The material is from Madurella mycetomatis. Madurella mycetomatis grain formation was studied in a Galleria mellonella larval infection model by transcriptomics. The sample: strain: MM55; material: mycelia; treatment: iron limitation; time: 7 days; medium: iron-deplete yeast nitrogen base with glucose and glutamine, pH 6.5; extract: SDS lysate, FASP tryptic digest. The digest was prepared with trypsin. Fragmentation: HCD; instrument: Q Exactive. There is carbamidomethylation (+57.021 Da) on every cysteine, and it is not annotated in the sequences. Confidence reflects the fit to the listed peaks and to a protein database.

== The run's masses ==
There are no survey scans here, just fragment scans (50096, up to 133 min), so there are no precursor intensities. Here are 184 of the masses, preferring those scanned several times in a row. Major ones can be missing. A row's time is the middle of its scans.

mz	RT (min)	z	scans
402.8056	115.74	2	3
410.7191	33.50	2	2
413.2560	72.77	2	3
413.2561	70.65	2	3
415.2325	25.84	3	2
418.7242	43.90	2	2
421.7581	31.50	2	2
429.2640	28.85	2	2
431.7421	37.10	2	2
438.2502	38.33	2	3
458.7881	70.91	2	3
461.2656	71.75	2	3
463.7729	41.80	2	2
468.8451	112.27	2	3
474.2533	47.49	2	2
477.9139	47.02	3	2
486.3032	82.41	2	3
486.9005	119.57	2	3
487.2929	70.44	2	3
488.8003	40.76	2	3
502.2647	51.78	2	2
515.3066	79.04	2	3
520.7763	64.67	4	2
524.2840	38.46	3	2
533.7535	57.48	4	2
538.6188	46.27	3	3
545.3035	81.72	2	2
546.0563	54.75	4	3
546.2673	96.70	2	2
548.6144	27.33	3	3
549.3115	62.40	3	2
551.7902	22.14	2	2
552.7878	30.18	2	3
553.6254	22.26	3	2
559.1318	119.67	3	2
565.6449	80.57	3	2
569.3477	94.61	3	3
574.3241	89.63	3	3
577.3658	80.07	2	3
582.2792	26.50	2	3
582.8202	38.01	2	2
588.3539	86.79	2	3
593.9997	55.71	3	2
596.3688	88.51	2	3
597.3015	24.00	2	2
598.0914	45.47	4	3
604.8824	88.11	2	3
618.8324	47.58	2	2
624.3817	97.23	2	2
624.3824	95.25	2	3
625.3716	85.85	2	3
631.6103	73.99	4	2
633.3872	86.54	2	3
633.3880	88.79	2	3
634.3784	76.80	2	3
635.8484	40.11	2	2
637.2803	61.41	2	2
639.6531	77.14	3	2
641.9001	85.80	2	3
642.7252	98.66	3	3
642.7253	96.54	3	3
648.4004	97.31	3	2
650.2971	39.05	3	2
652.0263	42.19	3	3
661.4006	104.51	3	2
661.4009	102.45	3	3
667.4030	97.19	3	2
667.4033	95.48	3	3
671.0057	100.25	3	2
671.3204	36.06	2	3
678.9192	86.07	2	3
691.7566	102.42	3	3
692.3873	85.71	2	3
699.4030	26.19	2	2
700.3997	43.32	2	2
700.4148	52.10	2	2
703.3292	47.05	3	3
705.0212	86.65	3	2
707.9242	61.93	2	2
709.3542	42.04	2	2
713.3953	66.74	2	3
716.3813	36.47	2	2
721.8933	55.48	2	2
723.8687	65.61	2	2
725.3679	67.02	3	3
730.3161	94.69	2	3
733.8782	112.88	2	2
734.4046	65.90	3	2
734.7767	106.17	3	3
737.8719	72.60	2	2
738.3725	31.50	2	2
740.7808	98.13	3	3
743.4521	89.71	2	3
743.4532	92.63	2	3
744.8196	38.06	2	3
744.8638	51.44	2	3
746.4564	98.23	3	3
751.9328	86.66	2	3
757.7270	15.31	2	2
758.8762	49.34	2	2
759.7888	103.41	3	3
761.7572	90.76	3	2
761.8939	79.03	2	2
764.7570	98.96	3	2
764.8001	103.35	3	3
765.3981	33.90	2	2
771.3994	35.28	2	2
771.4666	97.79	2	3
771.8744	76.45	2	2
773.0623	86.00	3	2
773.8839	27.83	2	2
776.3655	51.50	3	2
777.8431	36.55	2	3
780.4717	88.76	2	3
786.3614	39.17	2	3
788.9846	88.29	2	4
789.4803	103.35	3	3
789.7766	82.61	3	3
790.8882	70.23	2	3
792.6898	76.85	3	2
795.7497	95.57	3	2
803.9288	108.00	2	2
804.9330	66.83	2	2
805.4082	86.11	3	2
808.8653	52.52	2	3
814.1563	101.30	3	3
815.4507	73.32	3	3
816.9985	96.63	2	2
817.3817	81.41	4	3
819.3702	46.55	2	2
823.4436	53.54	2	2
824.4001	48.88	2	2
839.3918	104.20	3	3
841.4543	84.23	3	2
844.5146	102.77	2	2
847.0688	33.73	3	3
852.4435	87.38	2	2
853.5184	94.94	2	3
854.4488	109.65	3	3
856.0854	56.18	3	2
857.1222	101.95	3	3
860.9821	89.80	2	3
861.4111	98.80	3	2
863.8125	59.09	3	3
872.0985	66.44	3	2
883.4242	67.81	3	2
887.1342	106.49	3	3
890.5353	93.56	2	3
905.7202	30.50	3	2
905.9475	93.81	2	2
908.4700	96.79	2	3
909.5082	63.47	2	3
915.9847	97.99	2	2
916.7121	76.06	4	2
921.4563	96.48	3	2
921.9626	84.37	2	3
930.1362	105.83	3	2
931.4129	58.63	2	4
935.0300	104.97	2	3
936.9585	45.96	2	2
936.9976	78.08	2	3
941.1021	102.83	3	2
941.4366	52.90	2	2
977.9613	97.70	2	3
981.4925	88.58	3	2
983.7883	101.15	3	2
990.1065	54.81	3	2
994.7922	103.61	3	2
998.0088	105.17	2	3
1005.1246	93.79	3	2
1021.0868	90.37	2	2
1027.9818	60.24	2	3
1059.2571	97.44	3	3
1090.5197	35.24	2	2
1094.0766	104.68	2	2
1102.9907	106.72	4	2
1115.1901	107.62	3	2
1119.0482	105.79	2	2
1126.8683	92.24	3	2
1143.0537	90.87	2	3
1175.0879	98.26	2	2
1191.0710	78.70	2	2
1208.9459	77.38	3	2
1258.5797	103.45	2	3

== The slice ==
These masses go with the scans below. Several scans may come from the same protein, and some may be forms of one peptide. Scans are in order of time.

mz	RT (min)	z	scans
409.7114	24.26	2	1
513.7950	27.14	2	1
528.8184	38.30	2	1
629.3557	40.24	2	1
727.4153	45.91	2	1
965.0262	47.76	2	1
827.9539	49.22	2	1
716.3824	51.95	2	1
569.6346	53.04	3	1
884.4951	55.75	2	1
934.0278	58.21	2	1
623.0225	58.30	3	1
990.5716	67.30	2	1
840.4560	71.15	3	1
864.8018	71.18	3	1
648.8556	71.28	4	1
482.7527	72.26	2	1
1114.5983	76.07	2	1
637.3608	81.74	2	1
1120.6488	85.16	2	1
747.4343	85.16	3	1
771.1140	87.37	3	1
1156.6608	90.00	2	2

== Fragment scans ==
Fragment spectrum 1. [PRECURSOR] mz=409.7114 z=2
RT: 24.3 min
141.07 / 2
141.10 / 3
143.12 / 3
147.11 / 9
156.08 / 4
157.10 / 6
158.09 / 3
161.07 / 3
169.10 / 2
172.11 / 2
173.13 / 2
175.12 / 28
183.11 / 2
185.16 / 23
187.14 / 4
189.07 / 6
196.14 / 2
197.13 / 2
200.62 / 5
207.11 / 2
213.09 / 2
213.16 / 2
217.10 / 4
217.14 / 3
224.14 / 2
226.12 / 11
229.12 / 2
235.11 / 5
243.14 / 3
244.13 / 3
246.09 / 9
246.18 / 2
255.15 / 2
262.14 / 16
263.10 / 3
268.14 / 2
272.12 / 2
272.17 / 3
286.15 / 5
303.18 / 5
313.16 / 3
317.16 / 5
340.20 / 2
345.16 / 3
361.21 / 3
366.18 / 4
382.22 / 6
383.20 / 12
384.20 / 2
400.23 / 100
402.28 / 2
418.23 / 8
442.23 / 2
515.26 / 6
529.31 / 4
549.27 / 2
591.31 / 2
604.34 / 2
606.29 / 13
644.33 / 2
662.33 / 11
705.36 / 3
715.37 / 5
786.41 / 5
Peaks accounted for: 400.23 -> y_3, 175.12 -> y_1, 383.20 -> y_3-17, 226.12 -> PQ internal, 662.33 -> y_5, 157.10 -> b_2, 382.22 -> y_3-18, 515.26 -> y_4, 235.11 -> FD-28 internal, 303.18 -> y_2, 158.09 -> y_1-17, 263.10 -> FD internal, 213.09 -> DP internal
Putative peptide: GVFDPQR [0.99]
Source protein: Malate dehydrogenase (MMYC01_208762, A0A175VPT8)

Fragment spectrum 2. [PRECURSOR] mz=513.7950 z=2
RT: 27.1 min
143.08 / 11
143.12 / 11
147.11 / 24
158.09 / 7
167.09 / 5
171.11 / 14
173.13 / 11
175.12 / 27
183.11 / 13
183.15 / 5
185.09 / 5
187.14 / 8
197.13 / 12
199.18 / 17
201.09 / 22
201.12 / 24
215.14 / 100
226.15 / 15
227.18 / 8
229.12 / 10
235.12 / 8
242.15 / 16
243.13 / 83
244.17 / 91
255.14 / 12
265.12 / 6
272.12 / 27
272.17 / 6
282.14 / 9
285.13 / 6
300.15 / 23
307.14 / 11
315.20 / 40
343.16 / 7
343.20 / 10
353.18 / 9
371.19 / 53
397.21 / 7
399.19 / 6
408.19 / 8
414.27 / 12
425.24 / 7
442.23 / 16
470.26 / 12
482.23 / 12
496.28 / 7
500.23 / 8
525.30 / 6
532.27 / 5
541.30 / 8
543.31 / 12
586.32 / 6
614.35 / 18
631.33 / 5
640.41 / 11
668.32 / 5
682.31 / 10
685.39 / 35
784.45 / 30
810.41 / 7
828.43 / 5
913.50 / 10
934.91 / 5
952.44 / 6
Peaks accounted for: 215.14 -> a_2, 244.17 -> y_2, 243.13 -> b_2, 371.19 -> EVAA internal, 315.20 -> y_3, 685.39 -> y_7, 784.45 -> y_8, 272.12 -> AAE internal, 201.12 -> EV-28 internal, 147.11 -> y_1, 300.15 -> EVA internal, 201.09 -> AE internal, 614.35 -> y_6, 242.15 -> VAA internal, 226.15 -> y_2-18, 171.11 -> VA internal, 414.27 -> y_4, 543.31 -> y_5, 143.08 -> AA internal, 143.12 -> VA-28 internal, 229.12 -> EV internal, 343.20 -> y_7^2, 913.50 -> y_9, 282.14 -> EVA-18 internal, 397.21 -> EVAP internal, 525.30 -> y_5-18
Putative peptide: IEVAAEVAPK [0.99]
Source protein: Malate dehydrogenase (MMYC01_208762, A0A175VPT8)

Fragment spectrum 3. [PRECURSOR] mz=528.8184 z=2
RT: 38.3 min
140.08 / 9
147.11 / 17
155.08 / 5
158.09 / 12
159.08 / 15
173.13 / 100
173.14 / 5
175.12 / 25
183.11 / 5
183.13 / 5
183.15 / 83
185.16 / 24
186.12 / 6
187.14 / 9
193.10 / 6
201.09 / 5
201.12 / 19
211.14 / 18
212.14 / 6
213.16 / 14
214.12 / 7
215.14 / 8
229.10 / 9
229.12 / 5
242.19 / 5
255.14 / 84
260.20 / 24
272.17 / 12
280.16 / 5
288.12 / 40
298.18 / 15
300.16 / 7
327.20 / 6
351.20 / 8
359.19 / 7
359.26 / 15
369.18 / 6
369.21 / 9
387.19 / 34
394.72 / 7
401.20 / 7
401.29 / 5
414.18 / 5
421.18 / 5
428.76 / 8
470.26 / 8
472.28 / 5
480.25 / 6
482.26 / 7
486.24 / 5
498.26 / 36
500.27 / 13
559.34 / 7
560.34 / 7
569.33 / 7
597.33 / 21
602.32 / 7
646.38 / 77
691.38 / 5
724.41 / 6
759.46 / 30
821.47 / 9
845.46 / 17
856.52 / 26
Peaks accounted for: 173.13 -> a_2, 646.38 -> y_6, 288.12 -> SAE internal, 498.26 -> PISAE internal, 387.19 -> SAEV internal, 759.46 -> y_7, 856.52 -> y_8, 260.20 -> y_2, 597.33 -> PISAEV internal, 201.12 -> b_2, 147.11 -> y_1, 359.26 -> y_3, 298.18 -> b_3, 369.21 -> PISA internal, 428.76 -> y_8^2, 401.20 -> ISAE internal, 569.33 -> b_6, 300.16 -> AEV internal, 559.34 -> y_5, 280.16 -> b_3-18, 183.11 -> b_2-18, 242.19 -> y_2-18
Putative peptide: TVPISAEVLK [0.99]
Source protein: Malate dehydrogenase (MMYC01_208762, A0A175VPT8)

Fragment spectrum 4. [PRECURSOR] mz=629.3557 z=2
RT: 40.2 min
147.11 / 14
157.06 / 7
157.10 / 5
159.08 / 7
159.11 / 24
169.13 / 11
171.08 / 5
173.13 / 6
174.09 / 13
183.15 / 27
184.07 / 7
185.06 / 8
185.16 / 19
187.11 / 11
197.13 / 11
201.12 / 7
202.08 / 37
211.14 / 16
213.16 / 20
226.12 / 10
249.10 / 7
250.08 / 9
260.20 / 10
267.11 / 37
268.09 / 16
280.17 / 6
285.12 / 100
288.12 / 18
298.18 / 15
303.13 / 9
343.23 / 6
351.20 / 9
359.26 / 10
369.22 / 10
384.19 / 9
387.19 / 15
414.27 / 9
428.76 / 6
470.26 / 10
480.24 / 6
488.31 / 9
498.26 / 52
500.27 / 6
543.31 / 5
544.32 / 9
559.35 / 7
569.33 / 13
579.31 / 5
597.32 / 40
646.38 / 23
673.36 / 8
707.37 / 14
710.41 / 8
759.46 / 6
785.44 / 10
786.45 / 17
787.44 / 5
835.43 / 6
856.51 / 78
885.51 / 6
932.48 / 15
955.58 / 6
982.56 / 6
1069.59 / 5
Against scan 3, the neutral mass is about 201.07 Da heavier. Recurring here: that scan's y_1, y_2, y_3, y_5, y_6, y_7, y_8 and y_8^2.
Peaks accounted for: 285.12 -> b_3-18, 856.51 -> y_8, 498.26 -> PISAE internal, 597.32 -> PISAEV internal, 202.08 -> b_2, 646.38 -> y_6, 288.12 -> SAE internal, 298.18 -> TVP internal, 387.19 -> SAEV internal, 147.11 -> y_1, 174.09 -> a_2, 260.20 -> y_2, 359.26 -> y_3, 369.22 -> PISA internal, 384.19 -> b_4-18, 488.31 -> y_4, 303.13 -> b_3, 185.06 -> b_2-17, 184.07 -> b_2-18, 559.35 -> y_5, 955.58 -> y_9, 428.76 -> y_8^2, 759.46 -> y_7, 280.17 -> TVP-18 internal
Putative peptide: NSTVPISAEVLK [0.99]
Source protein: Malate dehydrogenase (MMYC01_208762, A0A175VPT8)

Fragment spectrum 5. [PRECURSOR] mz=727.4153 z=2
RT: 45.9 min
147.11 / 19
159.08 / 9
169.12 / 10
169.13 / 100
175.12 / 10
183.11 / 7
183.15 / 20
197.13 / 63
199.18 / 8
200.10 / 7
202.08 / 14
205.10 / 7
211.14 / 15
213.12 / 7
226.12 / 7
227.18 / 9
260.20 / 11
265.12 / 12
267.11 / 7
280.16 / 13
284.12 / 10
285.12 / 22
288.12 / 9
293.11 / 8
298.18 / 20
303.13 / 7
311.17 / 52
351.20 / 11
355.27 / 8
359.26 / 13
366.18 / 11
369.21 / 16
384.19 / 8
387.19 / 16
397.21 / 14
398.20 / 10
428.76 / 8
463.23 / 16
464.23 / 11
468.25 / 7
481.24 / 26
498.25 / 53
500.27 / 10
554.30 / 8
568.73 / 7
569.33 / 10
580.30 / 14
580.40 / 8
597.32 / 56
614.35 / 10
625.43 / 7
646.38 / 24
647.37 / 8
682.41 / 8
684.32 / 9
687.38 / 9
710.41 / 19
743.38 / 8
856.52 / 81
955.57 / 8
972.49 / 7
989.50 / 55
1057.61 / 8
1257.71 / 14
Against scan 4, this peptide measures about 196.12 Da heavier. Recurring here: scan 4's y_1, y_2, y_3, y_6, y_8, y_8^2 and y_9. Shifted by that mass: that scan's b_2 to 398.20 (b_4 here).
Peaks accounted for: 169.13 -> a_2, 856.52 -> y_8, 197.13 -> b_2, 597.32 -> PISAEV internal, 498.25 -> PISAE internal, 311.17 -> b_3, 481.24 -> b_5-18, 646.38 -> y_6, 285.12 -> NST-18 internal, 183.15 -> PI-28 internal, 298.18 -> TVP internal, 147.11 -> y_1, 387.19 -> SAEV internal, 369.21 -> PISA internal, 211.14 -> PI internal, 202.08 -> NS internal, 1257.71 -> y_12, 580.30 -> b_6-18, 359.26 -> y_3, 280.16 -> TVP-18 internal, 260.20 -> y_2, 398.20 -> b_4, 288.12 -> SAE internal, 159.08 -> SA internal, 428.76 -> y_8^2, 955.57 -> y_9, 303.13 -> NST internal
Putative peptide: PVNSTVPISAEVLK [0.99]
Source protein: Malate dehydrogenase (MMYC01_208762, A0A175VPT8)

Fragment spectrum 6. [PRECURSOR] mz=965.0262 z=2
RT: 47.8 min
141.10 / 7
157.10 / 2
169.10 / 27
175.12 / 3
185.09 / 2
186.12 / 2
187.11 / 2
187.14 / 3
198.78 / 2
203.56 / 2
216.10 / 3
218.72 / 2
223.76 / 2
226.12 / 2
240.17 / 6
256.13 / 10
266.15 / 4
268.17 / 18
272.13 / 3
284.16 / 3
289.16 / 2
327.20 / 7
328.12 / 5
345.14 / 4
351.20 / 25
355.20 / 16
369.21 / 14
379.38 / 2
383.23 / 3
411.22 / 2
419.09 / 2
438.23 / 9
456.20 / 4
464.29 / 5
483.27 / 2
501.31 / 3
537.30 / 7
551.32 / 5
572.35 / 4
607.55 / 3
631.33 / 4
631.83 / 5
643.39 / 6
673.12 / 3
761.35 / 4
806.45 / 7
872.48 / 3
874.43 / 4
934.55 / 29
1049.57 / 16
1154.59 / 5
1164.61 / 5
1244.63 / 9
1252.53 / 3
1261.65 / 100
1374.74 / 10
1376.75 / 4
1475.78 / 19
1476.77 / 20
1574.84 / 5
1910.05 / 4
Peaks accounted for: 1261.65 -> y_11, 934.55 -> y_8, 169.10 -> b_2-18, 1475.78 -> y_13, 268.17 -> PAV internal, 1049.57 -> y_9, 355.20 -> b_4, 369.21 -> PAVT internal, 256.13 -> SPA internal, 1374.74 -> y_12, 1244.63 -> y_11-17, 537.30 -> b_6-18, 327.20 -> a_4, 806.45 -> y_7, 643.39 -> y_6, 328.12 -> PDD internal, 1164.61 -> y_10, 1574.84 -> y_14, 631.83 -> y_11^2+i, 572.35 -> y_5, 266.15 -> b_3-18, 631.33 -> y_11^2, 501.31 -> y_4, 284.16 -> b_3, 272.13 -> y_2-17, 175.12 -> y_1, 187.11 -> b_2, 289.16 -> y_2, 185.09 -> SP internal, 157.10 -> SP-28 internal
Putative peptide: VSPAVTIPDDKYAALVNR [0.99]
Source protein: Malate dehydrogenase (MMYC01_208762, A0A175VPT8)

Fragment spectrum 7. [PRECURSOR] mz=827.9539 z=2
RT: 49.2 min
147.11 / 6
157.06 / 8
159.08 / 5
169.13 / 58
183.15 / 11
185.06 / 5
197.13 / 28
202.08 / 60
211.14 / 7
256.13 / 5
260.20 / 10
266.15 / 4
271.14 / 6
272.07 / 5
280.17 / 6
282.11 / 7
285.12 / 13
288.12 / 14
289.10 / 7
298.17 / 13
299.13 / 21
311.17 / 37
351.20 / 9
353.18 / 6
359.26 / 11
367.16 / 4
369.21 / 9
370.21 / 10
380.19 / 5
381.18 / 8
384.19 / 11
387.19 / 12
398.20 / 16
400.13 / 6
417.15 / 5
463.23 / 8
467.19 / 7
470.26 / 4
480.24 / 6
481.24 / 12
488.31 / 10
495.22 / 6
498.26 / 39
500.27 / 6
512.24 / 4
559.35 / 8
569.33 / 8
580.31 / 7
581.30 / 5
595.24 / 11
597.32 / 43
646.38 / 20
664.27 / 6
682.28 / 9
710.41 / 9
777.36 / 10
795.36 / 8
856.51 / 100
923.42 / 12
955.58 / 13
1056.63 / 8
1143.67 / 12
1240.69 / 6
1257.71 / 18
Compared with scan 5, this peptide measures about 201.08 Da heavier. The peaks in common include scan 5's y_1, y_2, y_3, y_6, y_8, y_9 and y_12. Shifted by that mass: scan 5's b_2 to 398.20 (b_4 here), b_3 to 512.24 (b_5 here).
Peaks accounted for: 856.51 -> y_8, 202.08 -> b_2, 169.13 -> PV-28 internal, 597.32 -> PISAEV internal, 498.26 -> PISAE internal, 311.17 -> NPV internal, 197.13 -> PV internal, 299.13 -> b_3, 646.38 -> y_6, 1257.71 -> y_12, 398.20 -> b_4, 288.12 -> SAE internal, 955.58 -> y_9, 298.17 -> TVP internal, 1143.67 -> y_11, 387.19 -> SAEV internal, 359.26 -> y_3, 183.15 -> PI-28 internal, 370.21 -> a_4, 260.20 -> y_2, 488.31 -> y_4, 369.21 -> PISA internal, 381.18 -> b_4-17, 559.35 -> y_5, 1056.63 -> y_10, 211.14 -> PI internal, 282.11 -> b_3-17, 271.14 -> a_3, 147.11 -> y_1, 1240.69 -> y_12-17, 280.17 -> TVP-18 internal, 495.22 -> b_5-17, 159.08 -> SA internal, 185.06 -> b_2-17, 380.19 -> b_4-18, 512.24 -> b_5
Putative peptide: SNPVNSTVPISAEVLK [0.99]
Source protein: Malate dehydrogenase (MMYC01_208762, A0A175VPT8)

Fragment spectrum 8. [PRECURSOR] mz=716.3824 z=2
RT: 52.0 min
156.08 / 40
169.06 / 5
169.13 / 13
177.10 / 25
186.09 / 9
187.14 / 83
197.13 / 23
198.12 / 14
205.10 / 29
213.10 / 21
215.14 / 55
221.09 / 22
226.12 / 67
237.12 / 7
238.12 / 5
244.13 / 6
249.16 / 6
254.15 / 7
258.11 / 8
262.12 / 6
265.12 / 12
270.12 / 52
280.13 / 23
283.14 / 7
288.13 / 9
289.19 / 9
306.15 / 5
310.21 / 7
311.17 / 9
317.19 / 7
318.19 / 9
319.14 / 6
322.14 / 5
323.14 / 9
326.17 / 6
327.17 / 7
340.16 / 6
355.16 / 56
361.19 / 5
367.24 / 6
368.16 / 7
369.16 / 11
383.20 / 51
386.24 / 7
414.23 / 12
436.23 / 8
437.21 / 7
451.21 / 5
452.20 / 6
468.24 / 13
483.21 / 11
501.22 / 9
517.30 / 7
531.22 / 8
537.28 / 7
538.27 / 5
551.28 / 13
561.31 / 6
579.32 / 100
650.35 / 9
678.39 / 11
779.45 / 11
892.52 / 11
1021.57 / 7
Peaks accounted for: 579.32 -> y_6, 355.16 -> PQE internal, 270.12 -> y_3, 383.20 -> y_4, 156.08 -> y_1, 213.10 -> y_2, 779.45 -> y_8, 892.52 -> y_9, 678.39 -> y_7, 186.09 -> b_2, 1021.57 -> y_10, 283.14 -> b_3, 310.21 -> PVI internal, 340.16 -> NPQ internal, 367.24 -> PVIG internal, 169.06 -> b_2-17
Putative peptide: ANPQELTVPVIGGH [0.99]
Source protein: Malate dehydrogenase (MMYC01_208762, A0A175VPT8)

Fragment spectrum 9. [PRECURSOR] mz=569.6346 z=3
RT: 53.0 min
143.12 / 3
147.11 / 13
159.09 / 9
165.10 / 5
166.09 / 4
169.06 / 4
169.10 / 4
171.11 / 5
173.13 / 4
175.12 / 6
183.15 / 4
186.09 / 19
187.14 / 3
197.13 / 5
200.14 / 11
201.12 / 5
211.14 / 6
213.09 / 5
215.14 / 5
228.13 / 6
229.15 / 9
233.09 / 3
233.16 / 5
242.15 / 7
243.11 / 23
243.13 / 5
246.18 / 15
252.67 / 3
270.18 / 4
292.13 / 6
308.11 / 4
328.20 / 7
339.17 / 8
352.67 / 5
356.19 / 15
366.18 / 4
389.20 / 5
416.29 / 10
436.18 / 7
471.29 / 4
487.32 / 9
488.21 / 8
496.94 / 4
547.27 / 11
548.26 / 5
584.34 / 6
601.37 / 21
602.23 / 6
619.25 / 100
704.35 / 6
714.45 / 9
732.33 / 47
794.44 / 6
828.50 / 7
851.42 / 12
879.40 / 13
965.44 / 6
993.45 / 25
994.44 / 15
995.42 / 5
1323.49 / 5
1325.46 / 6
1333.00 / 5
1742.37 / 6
Peaks accounted for: 619.25 -> b_5, 732.33 -> b_6, 993.45 -> b_8, 243.11 -> NAG internal, 601.37 -> y_6, 186.09 -> NA internal, 356.19 -> INAG internal, 246.18 -> y_2, 147.11 -> y_1, 879.40 -> b_7, 200.14 -> NI-28 internal, 416.29 -> y_4, 487.32 -> y_5, 229.15 -> y_2-17, 714.45 -> y_7, 488.21 -> TRDD internal, 828.50 -> y_8, 242.15 -> AGI internal, 228.13 -> NI internal, 602.23 -> b_5-17, 584.34 -> y_6-17, 171.11 -> GI internal, 389.20 -> b_3, 270.18 -> GIV internal, 143.12 -> GI-28 internal, 233.09 -> b_2
Putative peptide: MTRDDLFNINAGIVK [0.99]
Source protein: Malate dehydrogenase (MMYC01_208762, A0A175VPT8)

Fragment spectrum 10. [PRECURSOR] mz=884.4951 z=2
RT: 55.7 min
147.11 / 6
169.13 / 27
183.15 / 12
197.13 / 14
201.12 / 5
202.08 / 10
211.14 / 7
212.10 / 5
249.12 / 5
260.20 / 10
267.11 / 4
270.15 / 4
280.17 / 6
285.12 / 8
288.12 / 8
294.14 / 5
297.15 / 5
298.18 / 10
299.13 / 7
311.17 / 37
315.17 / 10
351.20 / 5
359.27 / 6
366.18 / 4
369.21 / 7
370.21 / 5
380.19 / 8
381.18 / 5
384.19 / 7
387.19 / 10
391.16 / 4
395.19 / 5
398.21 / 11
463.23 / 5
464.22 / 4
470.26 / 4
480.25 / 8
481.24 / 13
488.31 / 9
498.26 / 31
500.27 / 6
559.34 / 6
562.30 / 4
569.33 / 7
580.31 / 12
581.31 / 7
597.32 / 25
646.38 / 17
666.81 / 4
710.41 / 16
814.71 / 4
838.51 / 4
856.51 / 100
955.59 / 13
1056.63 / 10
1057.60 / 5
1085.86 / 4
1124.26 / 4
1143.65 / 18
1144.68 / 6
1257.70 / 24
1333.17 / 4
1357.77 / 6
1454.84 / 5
Compared with scan 7, this peptide measures about 113.08 Da heavier. The peaks in common include that scan's y_4, y_5, y_6, y_8, y_9, y_10, y_11 and y_12. Shifted by that mass: scan 7's b_2 to 315.17 (b_3 here).
Peaks accounted for: 856.51 -> y_8, 311.17 -> NPV internal, 498.26 -> PISAE internal, 597.32 -> PISAEV internal, 1257.70 -> y_12, 1143.65 -> y_11, 646.38 -> y_6, 955.59 -> y_9, 398.21 -> SNPV internal, 315.17 -> b_3, 1056.63 -> y_10, 387.19 -> SAEV internal, 298.18 -> TVP internal, 260.20 -> y_2, 488.31 -> y_4, 288.12 -> SAE internal, 369.21 -> PISA internal, 299.13 -> SNP internal, 147.11 -> y_1, 359.27 -> y_3, 280.17 -> TVP-18 internal, 559.34 -> y_5, 201.12 -> b_2, 297.15 -> b_3-18, 395.19 -> b_4-17, 838.51 -> y_8-18
Putative peptide: ISNPVNSTVPISAEVLK [0.99]
Source protein: Malate dehydrogenase (MMYC01_208762, A0A175VPT8)

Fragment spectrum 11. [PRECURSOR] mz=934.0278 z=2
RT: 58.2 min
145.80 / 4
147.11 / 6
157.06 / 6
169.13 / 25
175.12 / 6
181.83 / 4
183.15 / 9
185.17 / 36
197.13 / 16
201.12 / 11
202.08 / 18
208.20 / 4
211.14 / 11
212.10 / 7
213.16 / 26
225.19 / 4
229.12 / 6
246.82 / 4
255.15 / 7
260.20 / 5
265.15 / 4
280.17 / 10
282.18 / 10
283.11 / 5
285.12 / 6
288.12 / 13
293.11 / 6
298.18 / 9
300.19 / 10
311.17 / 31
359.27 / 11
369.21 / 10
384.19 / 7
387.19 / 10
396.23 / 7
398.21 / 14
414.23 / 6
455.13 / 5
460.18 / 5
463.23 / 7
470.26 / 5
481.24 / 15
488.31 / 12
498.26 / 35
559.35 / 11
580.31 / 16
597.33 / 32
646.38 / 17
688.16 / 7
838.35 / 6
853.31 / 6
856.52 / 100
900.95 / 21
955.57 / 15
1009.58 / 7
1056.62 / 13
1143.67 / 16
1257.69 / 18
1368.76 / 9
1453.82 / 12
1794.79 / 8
Relative to scan 10, the neutral mass is about 99.07 Da heavier. Shared peaks include that scan's y_4, y_5, y_6, y_8, y_9, y_10, y_11 and y_12. Shifted by that mass: scan 10's b_2 to 300.19 (b_3 here), b_3 to 414.23 (b_4 here).
Peaks accounted for: 856.52 -> y_8, 185.17 -> a_2, 498.26 -> PISAE internal, 597.33 -> PISAEV internal, 311.17 -> NPV internal, 213.16 -> b_2, 169.13 -> PV-28 internal, 1257.69 -> y_12, 202.08 -> SN internal, 646.38 -> y_6, 197.13 -> PV internal, 1143.67 -> y_11, 955.57 -> y_9, 398.21 -> SNPV internal, 1056.62 -> y_10, 288.12 -> SAE internal, 488.31 -> y_4, 1453.82 -> y_14, 201.12 -> IS internal, 211.14 -> PI internal, 359.27 -> y_3, 559.35 -> y_5, 282.18 -> b_3-18, 280.17 -> TVP-18 internal, 369.21 -> PISA internal, 387.19 -> SAEV internal, 300.19 -> b_3, 183.15 -> PI-28 internal, 298.18 -> TVP internal, 212.10 -> NP internal, 396.23 -> b_4-18, 414.23 -> b_4, 147.11 -> y_1, 229.12 -> EV internal, 260.20 -> y_2
Putative peptide: VISNPVNSTVPISAEVLK [0.99]
Source protein: Malate dehydrogenase (MMYC01_208762, A0A175VPT8)

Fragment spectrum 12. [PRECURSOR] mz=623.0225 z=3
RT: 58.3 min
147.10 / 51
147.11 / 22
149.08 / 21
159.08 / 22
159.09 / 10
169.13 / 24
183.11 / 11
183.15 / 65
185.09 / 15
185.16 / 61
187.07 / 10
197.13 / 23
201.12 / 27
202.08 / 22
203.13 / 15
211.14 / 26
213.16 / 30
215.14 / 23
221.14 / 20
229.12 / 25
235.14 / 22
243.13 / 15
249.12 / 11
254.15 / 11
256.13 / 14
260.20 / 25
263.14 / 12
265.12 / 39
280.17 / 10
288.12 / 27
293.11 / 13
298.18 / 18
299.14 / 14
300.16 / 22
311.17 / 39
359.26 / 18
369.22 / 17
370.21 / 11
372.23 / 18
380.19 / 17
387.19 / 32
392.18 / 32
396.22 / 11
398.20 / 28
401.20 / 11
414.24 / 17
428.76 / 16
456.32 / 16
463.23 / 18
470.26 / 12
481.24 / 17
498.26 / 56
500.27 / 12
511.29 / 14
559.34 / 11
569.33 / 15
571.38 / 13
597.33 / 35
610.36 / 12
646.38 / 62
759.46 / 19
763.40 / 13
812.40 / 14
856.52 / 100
The same neutral mass as scan 11, at another charge and at about the same time. Recurring here: that scan's b_2, b_4, y_1, y_2, y_3, y_5, y_6 and y_8.
Peaks accounted for: 856.52 -> y_8, 646.38 -> y_6, 185.16 -> a_2, 498.26 -> PISAE internal, 311.17 -> NPV internal, 597.33 -> PISAEV internal, 387.19 -> SAEV internal, 213.16 -> b_2, 398.20 -> SNPV internal, 288.12 -> SAE internal, 260.20 -> y_2, 300.16 -> AEV internal, 147.11 -> y_1, 759.46 -> y_7, 359.26 -> y_3, 298.18 -> TVP internal, 414.24 -> b_4, 369.22 -> PISA internal, 428.76 -> y_8^2, 299.14 -> SNP internal, 511.29 -> b_5, 610.36 -> b_6, 396.22 -> b_4-18, 559.34 -> y_5, 401.20 -> ISAE internal, 280.17 -> TVP-18 internal
Putative peptide: VISNPVNSTVPISAEVLK [0.99]
Source protein: Malate dehydrogenase (MMYC01_208762, A0A175VPT8)

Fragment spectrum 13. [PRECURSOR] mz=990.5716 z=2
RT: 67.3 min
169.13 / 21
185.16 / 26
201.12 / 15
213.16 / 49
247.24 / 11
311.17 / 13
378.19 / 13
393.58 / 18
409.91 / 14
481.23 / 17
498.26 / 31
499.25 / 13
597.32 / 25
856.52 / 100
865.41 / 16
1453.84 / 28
Peaks accounted for: 856.52 -> y_8, 213.16 -> b_2, 498.26 -> PISAE internal, 1453.84 -> y_14, 185.16 -> a_2, 597.32 -> PISAEV internal, 201.12 -> IS internal, 499.25 -> PVNST internal, 311.17 -> NPV internal
Putative peptide: LVISNPVNSTVPISAEVLK [0.60]
Source protein: Malate dehydrogenase (MMYC01_208762, A0A175VPT8), if the peptide is right

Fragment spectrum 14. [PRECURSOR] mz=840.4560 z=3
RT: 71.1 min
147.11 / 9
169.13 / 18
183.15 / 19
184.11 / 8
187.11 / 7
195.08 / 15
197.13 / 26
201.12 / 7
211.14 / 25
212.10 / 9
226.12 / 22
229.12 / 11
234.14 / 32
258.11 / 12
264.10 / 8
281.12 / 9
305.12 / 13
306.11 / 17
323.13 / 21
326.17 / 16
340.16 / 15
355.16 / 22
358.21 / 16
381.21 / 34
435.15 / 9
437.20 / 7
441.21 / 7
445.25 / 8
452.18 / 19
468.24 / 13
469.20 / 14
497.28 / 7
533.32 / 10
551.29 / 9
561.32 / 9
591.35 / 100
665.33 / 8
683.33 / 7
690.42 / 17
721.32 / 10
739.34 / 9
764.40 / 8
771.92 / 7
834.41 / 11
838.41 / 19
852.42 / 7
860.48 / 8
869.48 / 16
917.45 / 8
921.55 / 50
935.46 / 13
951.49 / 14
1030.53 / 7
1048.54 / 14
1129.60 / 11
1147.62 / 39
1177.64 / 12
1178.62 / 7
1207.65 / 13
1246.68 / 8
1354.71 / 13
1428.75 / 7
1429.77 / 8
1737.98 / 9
Peaks accounted for: 591.35 -> y_5, 381.21 -> y_3, 234.14 -> y_2, 197.13 -> VP internal, 211.14 -> PL internal, 355.16 -> PQE internal, 226.12 -> PQ internal, 323.13 -> b_3-17, 183.15 -> PL-28 internal, 452.18 -> b_4-17, 169.13 -> VP-28 internal, 690.42 -> y_6, 869.48 -> y_17^2, 358.21 -> PLF internal, 195.08 -> b_2-17, 340.16 -> b_3, 469.20 -> b_4, 1354.71 -> y_13-17, 258.11 -> QE internal, 1177.64 -> y_11, 212.10 -> b_2, 147.11 -> y_1, 184.11 -> a_2, 445.25 -> PLFS internal, 764.40 -> b_7-18, 665.33 -> b_6-18, 1429.77 -> y_14+i, 860.48 -> y_17-18^2, 683.33 -> b_6, 201.12 -> TV internal, 1178.62 -> b_23-17^2, 1428.75 -> y_14, 441.21 -> a_4
Putative peptide: NPQELTVPVIGGHSGETIVPLFSK [0.99]
Source protein: Malate dehydrogenase (MMYC01_208762, A0A175VPT8)

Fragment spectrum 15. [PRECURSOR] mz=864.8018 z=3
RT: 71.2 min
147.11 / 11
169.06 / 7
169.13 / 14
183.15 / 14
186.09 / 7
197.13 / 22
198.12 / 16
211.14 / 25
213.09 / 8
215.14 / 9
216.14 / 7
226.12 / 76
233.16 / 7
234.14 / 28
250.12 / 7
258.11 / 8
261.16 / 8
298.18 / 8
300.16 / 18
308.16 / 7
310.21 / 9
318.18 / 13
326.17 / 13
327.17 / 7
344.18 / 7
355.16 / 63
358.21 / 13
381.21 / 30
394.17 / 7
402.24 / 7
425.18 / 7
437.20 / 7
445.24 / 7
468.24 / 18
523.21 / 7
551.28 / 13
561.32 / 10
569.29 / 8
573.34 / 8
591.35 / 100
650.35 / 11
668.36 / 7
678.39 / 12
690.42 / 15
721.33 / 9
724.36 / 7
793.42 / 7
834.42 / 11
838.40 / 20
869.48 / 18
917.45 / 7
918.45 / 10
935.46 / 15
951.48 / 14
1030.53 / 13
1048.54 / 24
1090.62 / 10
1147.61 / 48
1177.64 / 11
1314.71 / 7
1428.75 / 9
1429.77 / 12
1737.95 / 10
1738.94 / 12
Peaks accounted for: 591.35 -> y_5, 355.16 -> PQE internal, 381.21 -> y_3, 234.14 -> y_2, 869.48 -> y_17^2, 468.24 -> PQEL internal, 690.42 -> y_6, 358.21 -> PLF internal, 326.17 -> ELT-18 internal, 1738.94 -> y_17+i, 147.11 -> y_1, 1177.64 -> y_11, 561.32 -> PVIGGH internal, 1737.95 -> y_17, 1090.62 -> y_10, 310.21 -> PVI internal, 1428.75 -> y_14, 573.34 -> y_5-18, 569.29 -> PQELT internal, 298.18 -> TVP internal, 445.24 -> PLFS internal, 344.18 -> ELT internal, 186.09 -> b_2, 169.06 -> b_2-17, 523.21 -> b_5-17, 394.17 -> b_4-17, 216.14 -> y_2-18, 668.36 -> PQELTV internal, 1314.71 -> y_12
Putative peptide: ANPQELTVPVIGGHSGETIVPLFSK isolated at M+2 [0.90]
Source protein: Malate dehydrogenase (MMYC01_208762, A0A175VPT8)

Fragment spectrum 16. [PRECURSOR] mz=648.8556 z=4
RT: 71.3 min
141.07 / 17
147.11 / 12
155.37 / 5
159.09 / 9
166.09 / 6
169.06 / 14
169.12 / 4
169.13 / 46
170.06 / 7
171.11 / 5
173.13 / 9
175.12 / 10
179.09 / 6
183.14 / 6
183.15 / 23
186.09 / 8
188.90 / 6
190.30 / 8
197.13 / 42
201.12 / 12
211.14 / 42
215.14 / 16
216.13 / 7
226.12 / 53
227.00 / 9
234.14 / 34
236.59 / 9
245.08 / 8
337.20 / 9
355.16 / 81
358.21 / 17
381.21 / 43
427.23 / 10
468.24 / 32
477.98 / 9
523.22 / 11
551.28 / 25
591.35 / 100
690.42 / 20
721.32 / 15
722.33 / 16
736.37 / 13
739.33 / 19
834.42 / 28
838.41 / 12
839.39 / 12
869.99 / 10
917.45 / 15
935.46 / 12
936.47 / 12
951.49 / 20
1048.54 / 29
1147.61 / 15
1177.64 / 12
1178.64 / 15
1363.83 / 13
Peaks accounted for: 591.35 -> y_5, 355.16 -> PQE internal, 381.21 -> y_3, 234.14 -> y_2, 468.24 -> PQEL internal, 690.42 -> y_6, 358.21 -> PLF internal, 169.06 -> b_2-17, 736.37 -> b_7-18, 147.11 -> y_1, 523.22 -> b_5-17, 337.20 -> y_6-17^2, 186.09 -> b_2, 216.13 -> y_2-18
Putative peptide: ANPQELTVPVIGGHSGETIVPLFSK isolated at M+2 [0.90]
Source protein: Malate dehydrogenase (MMYC01_208762, A0A175VPT8)

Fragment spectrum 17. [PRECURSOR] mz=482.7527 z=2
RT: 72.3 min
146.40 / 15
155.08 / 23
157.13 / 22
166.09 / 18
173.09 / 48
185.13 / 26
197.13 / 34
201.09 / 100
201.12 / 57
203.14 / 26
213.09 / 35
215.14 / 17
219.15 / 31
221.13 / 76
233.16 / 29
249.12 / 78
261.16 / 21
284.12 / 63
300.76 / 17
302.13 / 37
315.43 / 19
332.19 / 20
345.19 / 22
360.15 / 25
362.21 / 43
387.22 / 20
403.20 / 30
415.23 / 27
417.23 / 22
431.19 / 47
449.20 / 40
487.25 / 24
Peaks accounted for: 201.09 -> b_2, 284.12 -> b_3-18, 173.09 -> a_2, 431.19 -> b_4-18, 362.21 -> TFL internal, 449.20 -> b_4, 302.13 -> b_3, 203.14 -> y_2, 185.13 -> y_2-18, 332.19 -> FLA internal
Putative peptide: AETFLAEIA [0.95]
Source protein: Malate dehydrogenase (MMYC01_208762, A0A175VPT8)

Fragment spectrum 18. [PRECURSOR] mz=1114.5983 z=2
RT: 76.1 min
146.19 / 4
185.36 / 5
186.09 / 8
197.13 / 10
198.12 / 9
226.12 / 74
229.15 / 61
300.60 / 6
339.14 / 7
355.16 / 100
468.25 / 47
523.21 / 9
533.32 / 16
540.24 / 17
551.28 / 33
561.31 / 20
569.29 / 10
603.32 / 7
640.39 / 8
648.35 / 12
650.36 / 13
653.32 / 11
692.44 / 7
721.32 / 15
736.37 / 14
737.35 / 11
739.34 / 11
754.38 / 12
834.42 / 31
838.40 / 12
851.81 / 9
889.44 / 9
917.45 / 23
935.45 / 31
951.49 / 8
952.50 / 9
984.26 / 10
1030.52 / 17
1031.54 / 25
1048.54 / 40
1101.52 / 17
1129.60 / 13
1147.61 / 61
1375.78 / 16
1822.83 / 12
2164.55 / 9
Relative to scan 8, this peptide measures about 796.43 Da heavier. Shared peaks include scan 8's b_2. Moved by the same mass: scan 8's y_1 to 952.50 (y_9 here), y_6 to 1375.78 (y_14 here).
Peaks accounted for: 355.16 -> PQE internal, 229.15 -> y_2, 468.25 -> PQEL internal, 1048.54 -> y_11-18, 1031.54 -> b_10-18, 561.31 -> PVIGGH internal, 540.24 -> b_5, 1375.78 -> y_14, 736.37 -> b_7-18, 754.38 -> b_7, 737.35 -> b_7-17, 653.32 -> b_6, 569.29 -> PQELT internal, 952.50 -> y_9, 523.21 -> b_5-17, 186.09 -> b_2, 339.14 -> GGHS internal
Putative peptide: ANPQELTVPVIGGHSGETIVPL [0.90]
Source protein: Malate dehydrogenase (MMYC01_208762, A0A175VPT8)

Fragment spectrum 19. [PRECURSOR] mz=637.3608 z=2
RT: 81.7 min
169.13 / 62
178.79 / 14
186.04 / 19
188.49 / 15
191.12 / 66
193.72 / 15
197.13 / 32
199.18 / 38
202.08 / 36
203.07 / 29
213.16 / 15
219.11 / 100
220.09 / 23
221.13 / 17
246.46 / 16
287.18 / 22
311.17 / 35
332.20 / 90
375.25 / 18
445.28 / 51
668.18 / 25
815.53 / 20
Peaks accounted for: 219.11 -> b_2, 332.20 -> b_3, 191.12 -> a_2, 169.13 -> PV-28 internal, 445.28 -> b_4, 202.08 -> y_2-18, 311.17 -> NPV internal, 197.13 -> PV internal, 203.07 -> y_2-17, 220.09 -> y_2, 213.16 -> LV internal
Putative peptide: AFILVISNPVNS [0.85]
Source protein: Malate dehydrogenase (MMYC01_208762, A0A175VPT8)

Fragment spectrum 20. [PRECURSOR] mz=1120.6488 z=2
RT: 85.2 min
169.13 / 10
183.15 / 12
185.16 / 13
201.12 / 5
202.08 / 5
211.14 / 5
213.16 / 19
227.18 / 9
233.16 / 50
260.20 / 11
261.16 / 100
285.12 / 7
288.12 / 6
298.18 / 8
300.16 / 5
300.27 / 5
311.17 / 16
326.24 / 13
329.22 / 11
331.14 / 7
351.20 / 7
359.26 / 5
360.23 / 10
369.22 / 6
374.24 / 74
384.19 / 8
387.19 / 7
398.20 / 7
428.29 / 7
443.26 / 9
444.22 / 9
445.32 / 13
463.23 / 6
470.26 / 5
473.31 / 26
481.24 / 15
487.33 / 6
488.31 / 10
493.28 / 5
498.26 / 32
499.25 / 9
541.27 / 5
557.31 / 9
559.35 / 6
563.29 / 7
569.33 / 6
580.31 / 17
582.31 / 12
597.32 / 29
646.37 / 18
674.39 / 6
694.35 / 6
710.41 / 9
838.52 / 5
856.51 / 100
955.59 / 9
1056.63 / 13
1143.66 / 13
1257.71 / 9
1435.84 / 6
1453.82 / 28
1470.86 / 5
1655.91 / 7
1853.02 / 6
Compared with scan 12, this peptide measures about 373.24 Da heavier. Recurring here: that scan's y_2, y_3, y_5, y_6 and y_8.
Peaks accounted for: 856.51 -> y_8, 261.16 -> b_2, 374.24 -> b_3, 233.16 -> a_2, 498.26 -> PISAE internal, 597.32 -> PISAEV internal, 1453.82 -> y_14, 473.31 -> b_4, 213.16 -> LV internal, 646.37 -> y_6, 311.17 -> NPV internal, 445.32 -> a_4, 1056.63 -> y_10, 1143.66 -> y_11, 326.24 -> ILV internal, 185.16 -> LV-28 internal, 183.15 -> PI-28 internal, 260.20 -> y_2, 488.31 -> y_4, 1257.71 -> y_12, 955.59 -> y_9, 227.18 -> IL internal, 499.25 -> PVNST internal, 298.18 -> TVP internal, 387.19 -> SAEV internal, 398.20 -> SNPV internal, 288.12 -> SAE internal, 559.35 -> y_5, 202.08 -> SN internal, 201.12 -> IS internal, 838.52 -> y_8-18, 300.16 -> AEV internal, 359.26 -> y_3, 211.14 -> PI internal
Putative peptide: FILVISNPVNSTVPISAEVLK [0.99]
Source protein: Malate dehydrogenase (MMYC01_208762, A0A175VPT8)

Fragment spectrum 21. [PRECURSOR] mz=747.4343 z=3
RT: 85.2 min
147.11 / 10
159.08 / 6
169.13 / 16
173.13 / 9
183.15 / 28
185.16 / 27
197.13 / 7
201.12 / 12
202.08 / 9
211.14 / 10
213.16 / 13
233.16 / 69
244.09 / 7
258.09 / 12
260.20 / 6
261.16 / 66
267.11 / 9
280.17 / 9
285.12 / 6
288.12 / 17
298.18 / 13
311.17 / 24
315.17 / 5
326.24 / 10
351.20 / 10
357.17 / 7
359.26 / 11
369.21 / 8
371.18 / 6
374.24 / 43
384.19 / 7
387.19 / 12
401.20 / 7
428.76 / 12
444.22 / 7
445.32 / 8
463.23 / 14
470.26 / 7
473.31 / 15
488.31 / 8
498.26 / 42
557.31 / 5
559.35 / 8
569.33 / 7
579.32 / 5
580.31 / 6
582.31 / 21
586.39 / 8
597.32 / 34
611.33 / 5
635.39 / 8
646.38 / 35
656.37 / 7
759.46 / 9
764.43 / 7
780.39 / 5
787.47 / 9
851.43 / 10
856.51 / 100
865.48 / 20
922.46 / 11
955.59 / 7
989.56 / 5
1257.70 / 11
The same neutral mass as scan 20, in a different charge state and at about the same time. The peaks in common include scan 20's y_2, y_3, y_4, y_5, y_6, y_8, y_9 and y_12.
Peaks accounted for: 856.51 -> y_8, 233.16 -> a_2, 261.16 -> b_2, 374.24 -> b_3, 498.26 -> PISAE internal, 646.38 -> y_6, 597.32 -> PISAEV internal, 183.15 -> PI-28 internal, 185.16 -> LV-28 internal, 311.17 -> NPV internal, 288.12 -> SAE internal, 169.13 -> PV-28 internal, 473.31 -> b_4, 213.16 -> LV internal, 298.18 -> TVP internal, 201.12 -> IS internal, 428.76 -> y_8^2, 387.19 -> SAEV internal, 1257.70 -> y_12, 359.26 -> y_3, 147.11 -> y_1, 211.14 -> PI internal, 326.24 -> ILV internal, 759.46 -> y_7, 173.13 -> IS-28 internal, 202.08 -> SN internal, 280.17 -> TVP-18 internal, 787.47 -> b_7, 488.31 -> y_4, 559.35 -> y_5, 586.39 -> b_5, 445.32 -> a_4, 369.21 -> PISA internal, 401.20 -> ISAE internal, 955.59 -> y_9, 197.13 -> PV internal, 260.20 -> y_2, 159.08 -> SA internal, 315.17 -> ISN internal
Putative peptide: FILVISNPVNSTVPISAEVLK [0.99]
Source protein: Malate dehydrogenase (MMYC01_208762, A0A175VPT8)

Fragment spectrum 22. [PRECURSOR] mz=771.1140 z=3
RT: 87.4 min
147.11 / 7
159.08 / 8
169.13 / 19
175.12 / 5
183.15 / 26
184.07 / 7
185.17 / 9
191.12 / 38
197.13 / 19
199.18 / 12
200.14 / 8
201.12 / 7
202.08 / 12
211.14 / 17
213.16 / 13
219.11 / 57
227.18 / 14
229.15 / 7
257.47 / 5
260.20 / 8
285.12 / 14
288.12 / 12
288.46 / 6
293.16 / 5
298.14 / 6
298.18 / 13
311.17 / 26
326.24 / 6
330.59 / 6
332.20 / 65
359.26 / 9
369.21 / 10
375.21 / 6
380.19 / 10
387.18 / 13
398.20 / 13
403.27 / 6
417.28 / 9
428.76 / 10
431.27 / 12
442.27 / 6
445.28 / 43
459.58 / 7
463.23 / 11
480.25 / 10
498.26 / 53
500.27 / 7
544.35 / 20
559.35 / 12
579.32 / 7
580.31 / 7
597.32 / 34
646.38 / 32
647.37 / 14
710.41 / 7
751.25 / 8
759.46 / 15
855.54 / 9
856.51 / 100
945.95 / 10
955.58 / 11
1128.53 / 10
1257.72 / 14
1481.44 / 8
Compared with scan 20, the neutral mass is about 71.04 Da heavier. Shared peaks include that scan's y_2, y_3, y_5, y_6, y_8 and y_12. Moved by the same mass: that scan's b_2 to 332.20 (b_3 here), b_3 to 445.28 (b_4 here), b_4 to 544.35 (b_5 here).
Peaks accounted for: 856.51 -> y_8, 332.20 -> b_3, 219.11 -> b_2, 498.26 -> PISAE internal, 445.28 -> b_4, 191.12 -> a_2, 597.32 -> PISAEV internal, 646.38 -> y_6, 311.17 -> NPV internal, 183.15 -> PI-28 internal, 544.35 -> b_5, 197.13 -> PV internal, 169.13 -> PV-28 internal, 211.14 -> PI internal, 759.46 -> y_7, 227.18 -> IL internal, 1257.72 -> y_12, 387.18 -> SAEV internal, 298.18 -> TVP internal, 213.16 -> LV internal, 398.20 -> SNPV internal, 559.35 -> y_5, 288.12 -> SAE internal, 199.18 -> IL-28 internal, 202.08 -> SN internal, 955.58 -> b_9, 428.76 -> y_8^2, 369.21 -> PISA internal, 185.17 -> LV-28 internal, 417.28 -> a_4, 359.26 -> y_3, 159.08 -> SA internal, 260.20 -> y_2, 201.12 -> IS internal, 147.11 -> y_1, 184.07 -> SN-18 internal, 326.24 -> ILV internal
Putative peptide: AFILVISNPVNSTVPISAEVLK [0.99]
Source protein: Malate dehydrogenase (MMYC01_208762, A0A175VPT8)

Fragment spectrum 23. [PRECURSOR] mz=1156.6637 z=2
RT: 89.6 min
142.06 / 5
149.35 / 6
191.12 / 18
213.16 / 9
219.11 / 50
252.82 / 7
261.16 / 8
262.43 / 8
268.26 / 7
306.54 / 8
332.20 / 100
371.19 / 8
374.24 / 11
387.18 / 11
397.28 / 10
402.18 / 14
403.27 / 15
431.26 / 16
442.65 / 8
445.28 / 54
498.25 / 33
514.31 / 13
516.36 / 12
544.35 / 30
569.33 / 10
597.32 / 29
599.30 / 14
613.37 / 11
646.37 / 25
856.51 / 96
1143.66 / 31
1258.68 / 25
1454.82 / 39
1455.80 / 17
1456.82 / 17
Relative to scan 22, this peptide measures about 0.99 Da heavier. Shared peaks include scan 22's b_2, b_3, b_4, b_5, y_6 and y_8.
Peaks accounted for: 332.20 -> b_3, 856.51 -> y_8, 445.28 -> b_4, 219.11 -> b_2, 1454.82 -> y_14, 498.25 -> PISAE internal, 1143.66 -> y_11, 544.35 -> b_5, 597.32 -> PISAEV internal, 1258.68 -> y_12, 646.37 -> y_6, 191.12 -> a_2, 1456.82 -> b_14, 599.30 -> PVN(deam)STV internal, 516.36 -> a_5, 387.18 -> SAEV internal, 374.24 -> FIL internal, 213.16 -> LV internal, 261.16 -> FI internal
Putative peptide: AFILVISNPVN(deam)STVPISAEVLK [0.90]
Source protein: Malate dehydrogenase (MMYC01_208762, A0A175VPT8)

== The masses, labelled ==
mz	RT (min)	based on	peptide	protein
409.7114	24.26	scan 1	GVFDPQR	Malate dehydrogenase (A0A175VPT8)
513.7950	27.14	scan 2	IEVAAEVAPK	Malate dehydrogenase (A0A175VPT8)
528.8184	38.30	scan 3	TVPISAEVLK	Malate dehydrogenase (A0A175VPT8)
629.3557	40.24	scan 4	NSTVPISAEVLK	Malate dehydrogenase (A0A175VPT8)
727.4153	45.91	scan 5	PVNSTVPISAEVLK	Malate dehydrogenase (A0A175VPT8)
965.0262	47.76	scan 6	VSPAVTIPDDKYAALVNR	Malate dehydrogenase (A0A175VPT8)
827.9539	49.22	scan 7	SNPVNSTVPISAEVLK	Malate dehydrogenase (A0A175VPT8)
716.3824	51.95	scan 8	ANPQELTVPVIGGH	Malate dehydrogenase (A0A175VPT8)
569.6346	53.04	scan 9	MTRDDLFNINAGIVK	Malate dehydrogenase (A0A175VPT8)
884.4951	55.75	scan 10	ISNPVNSTVPISAEVLK	Malate dehydrogenase (A0A175VPT8)
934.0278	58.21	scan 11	VISNPVNSTVPISAEVLK	Malate dehydrogenase (A0A175VPT8)
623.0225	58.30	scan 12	VISNPVNSTVPISAEVLK	Malate dehydrogenase (A0A175VPT8)
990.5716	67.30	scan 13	LVISNPVNSTVPISAEVLK (uncertain)	Malate dehydrogenase (A0A175VPT8), if the peptide is right
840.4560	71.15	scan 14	NPQELTVPVIGGHSGETIVPLFSK	Malate dehydrogenase (A0A175VPT8)
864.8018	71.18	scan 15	ANPQELTVPVIGGHSGETIVPLFSK isolated at M+2	Malate dehydrogenase (A0A175VPT8)
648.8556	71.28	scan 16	ANPQELTVPVIGGHSGETIVPLFSK isolated at M+2	Malate dehydrogenase (A0A175VPT8)
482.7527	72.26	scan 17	AETFLAEIA	Malate dehydrogenase (A0A175VPT8)
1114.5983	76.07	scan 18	ANPQELTVPVIGGHSGETIVPL	Malate dehydrogenase (A0A175VPT8)
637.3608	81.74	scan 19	AFILVISNPVNS	Malate dehydrogenase (A0A175VPT8)
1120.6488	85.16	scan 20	FILVISNPVNSTVPISAEVLK	Malate dehydrogenase (A0A175VPT8)
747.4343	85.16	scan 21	FILVISNPVNSTVPISAEVLK	Malate dehydrogenase (A0A175VPT8)
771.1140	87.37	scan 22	AFILVISNPVNSTVPISAEVLK	Malate dehydrogenase (A0A175VPT8)
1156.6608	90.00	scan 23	AFILVISNPVN(deam)STVPISAEVLK	Malate dehydrogenase (A0A175VPT8)

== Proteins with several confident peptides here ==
- Scans 1, 2, 3, 4, 5, 6, 7, 8, 9, 10, 11, 12, 14, 15, 16, 17, 18, 19, 20, 21, 22 and 23: 18 peptides of Malate dehydrogenase (MMYC01_208762, A0A175VPT8). These scans cover residues 86-100, 103-134, 137-143, 155-163 and 166-208 of its 330 residues. Scan 13 may belong here too.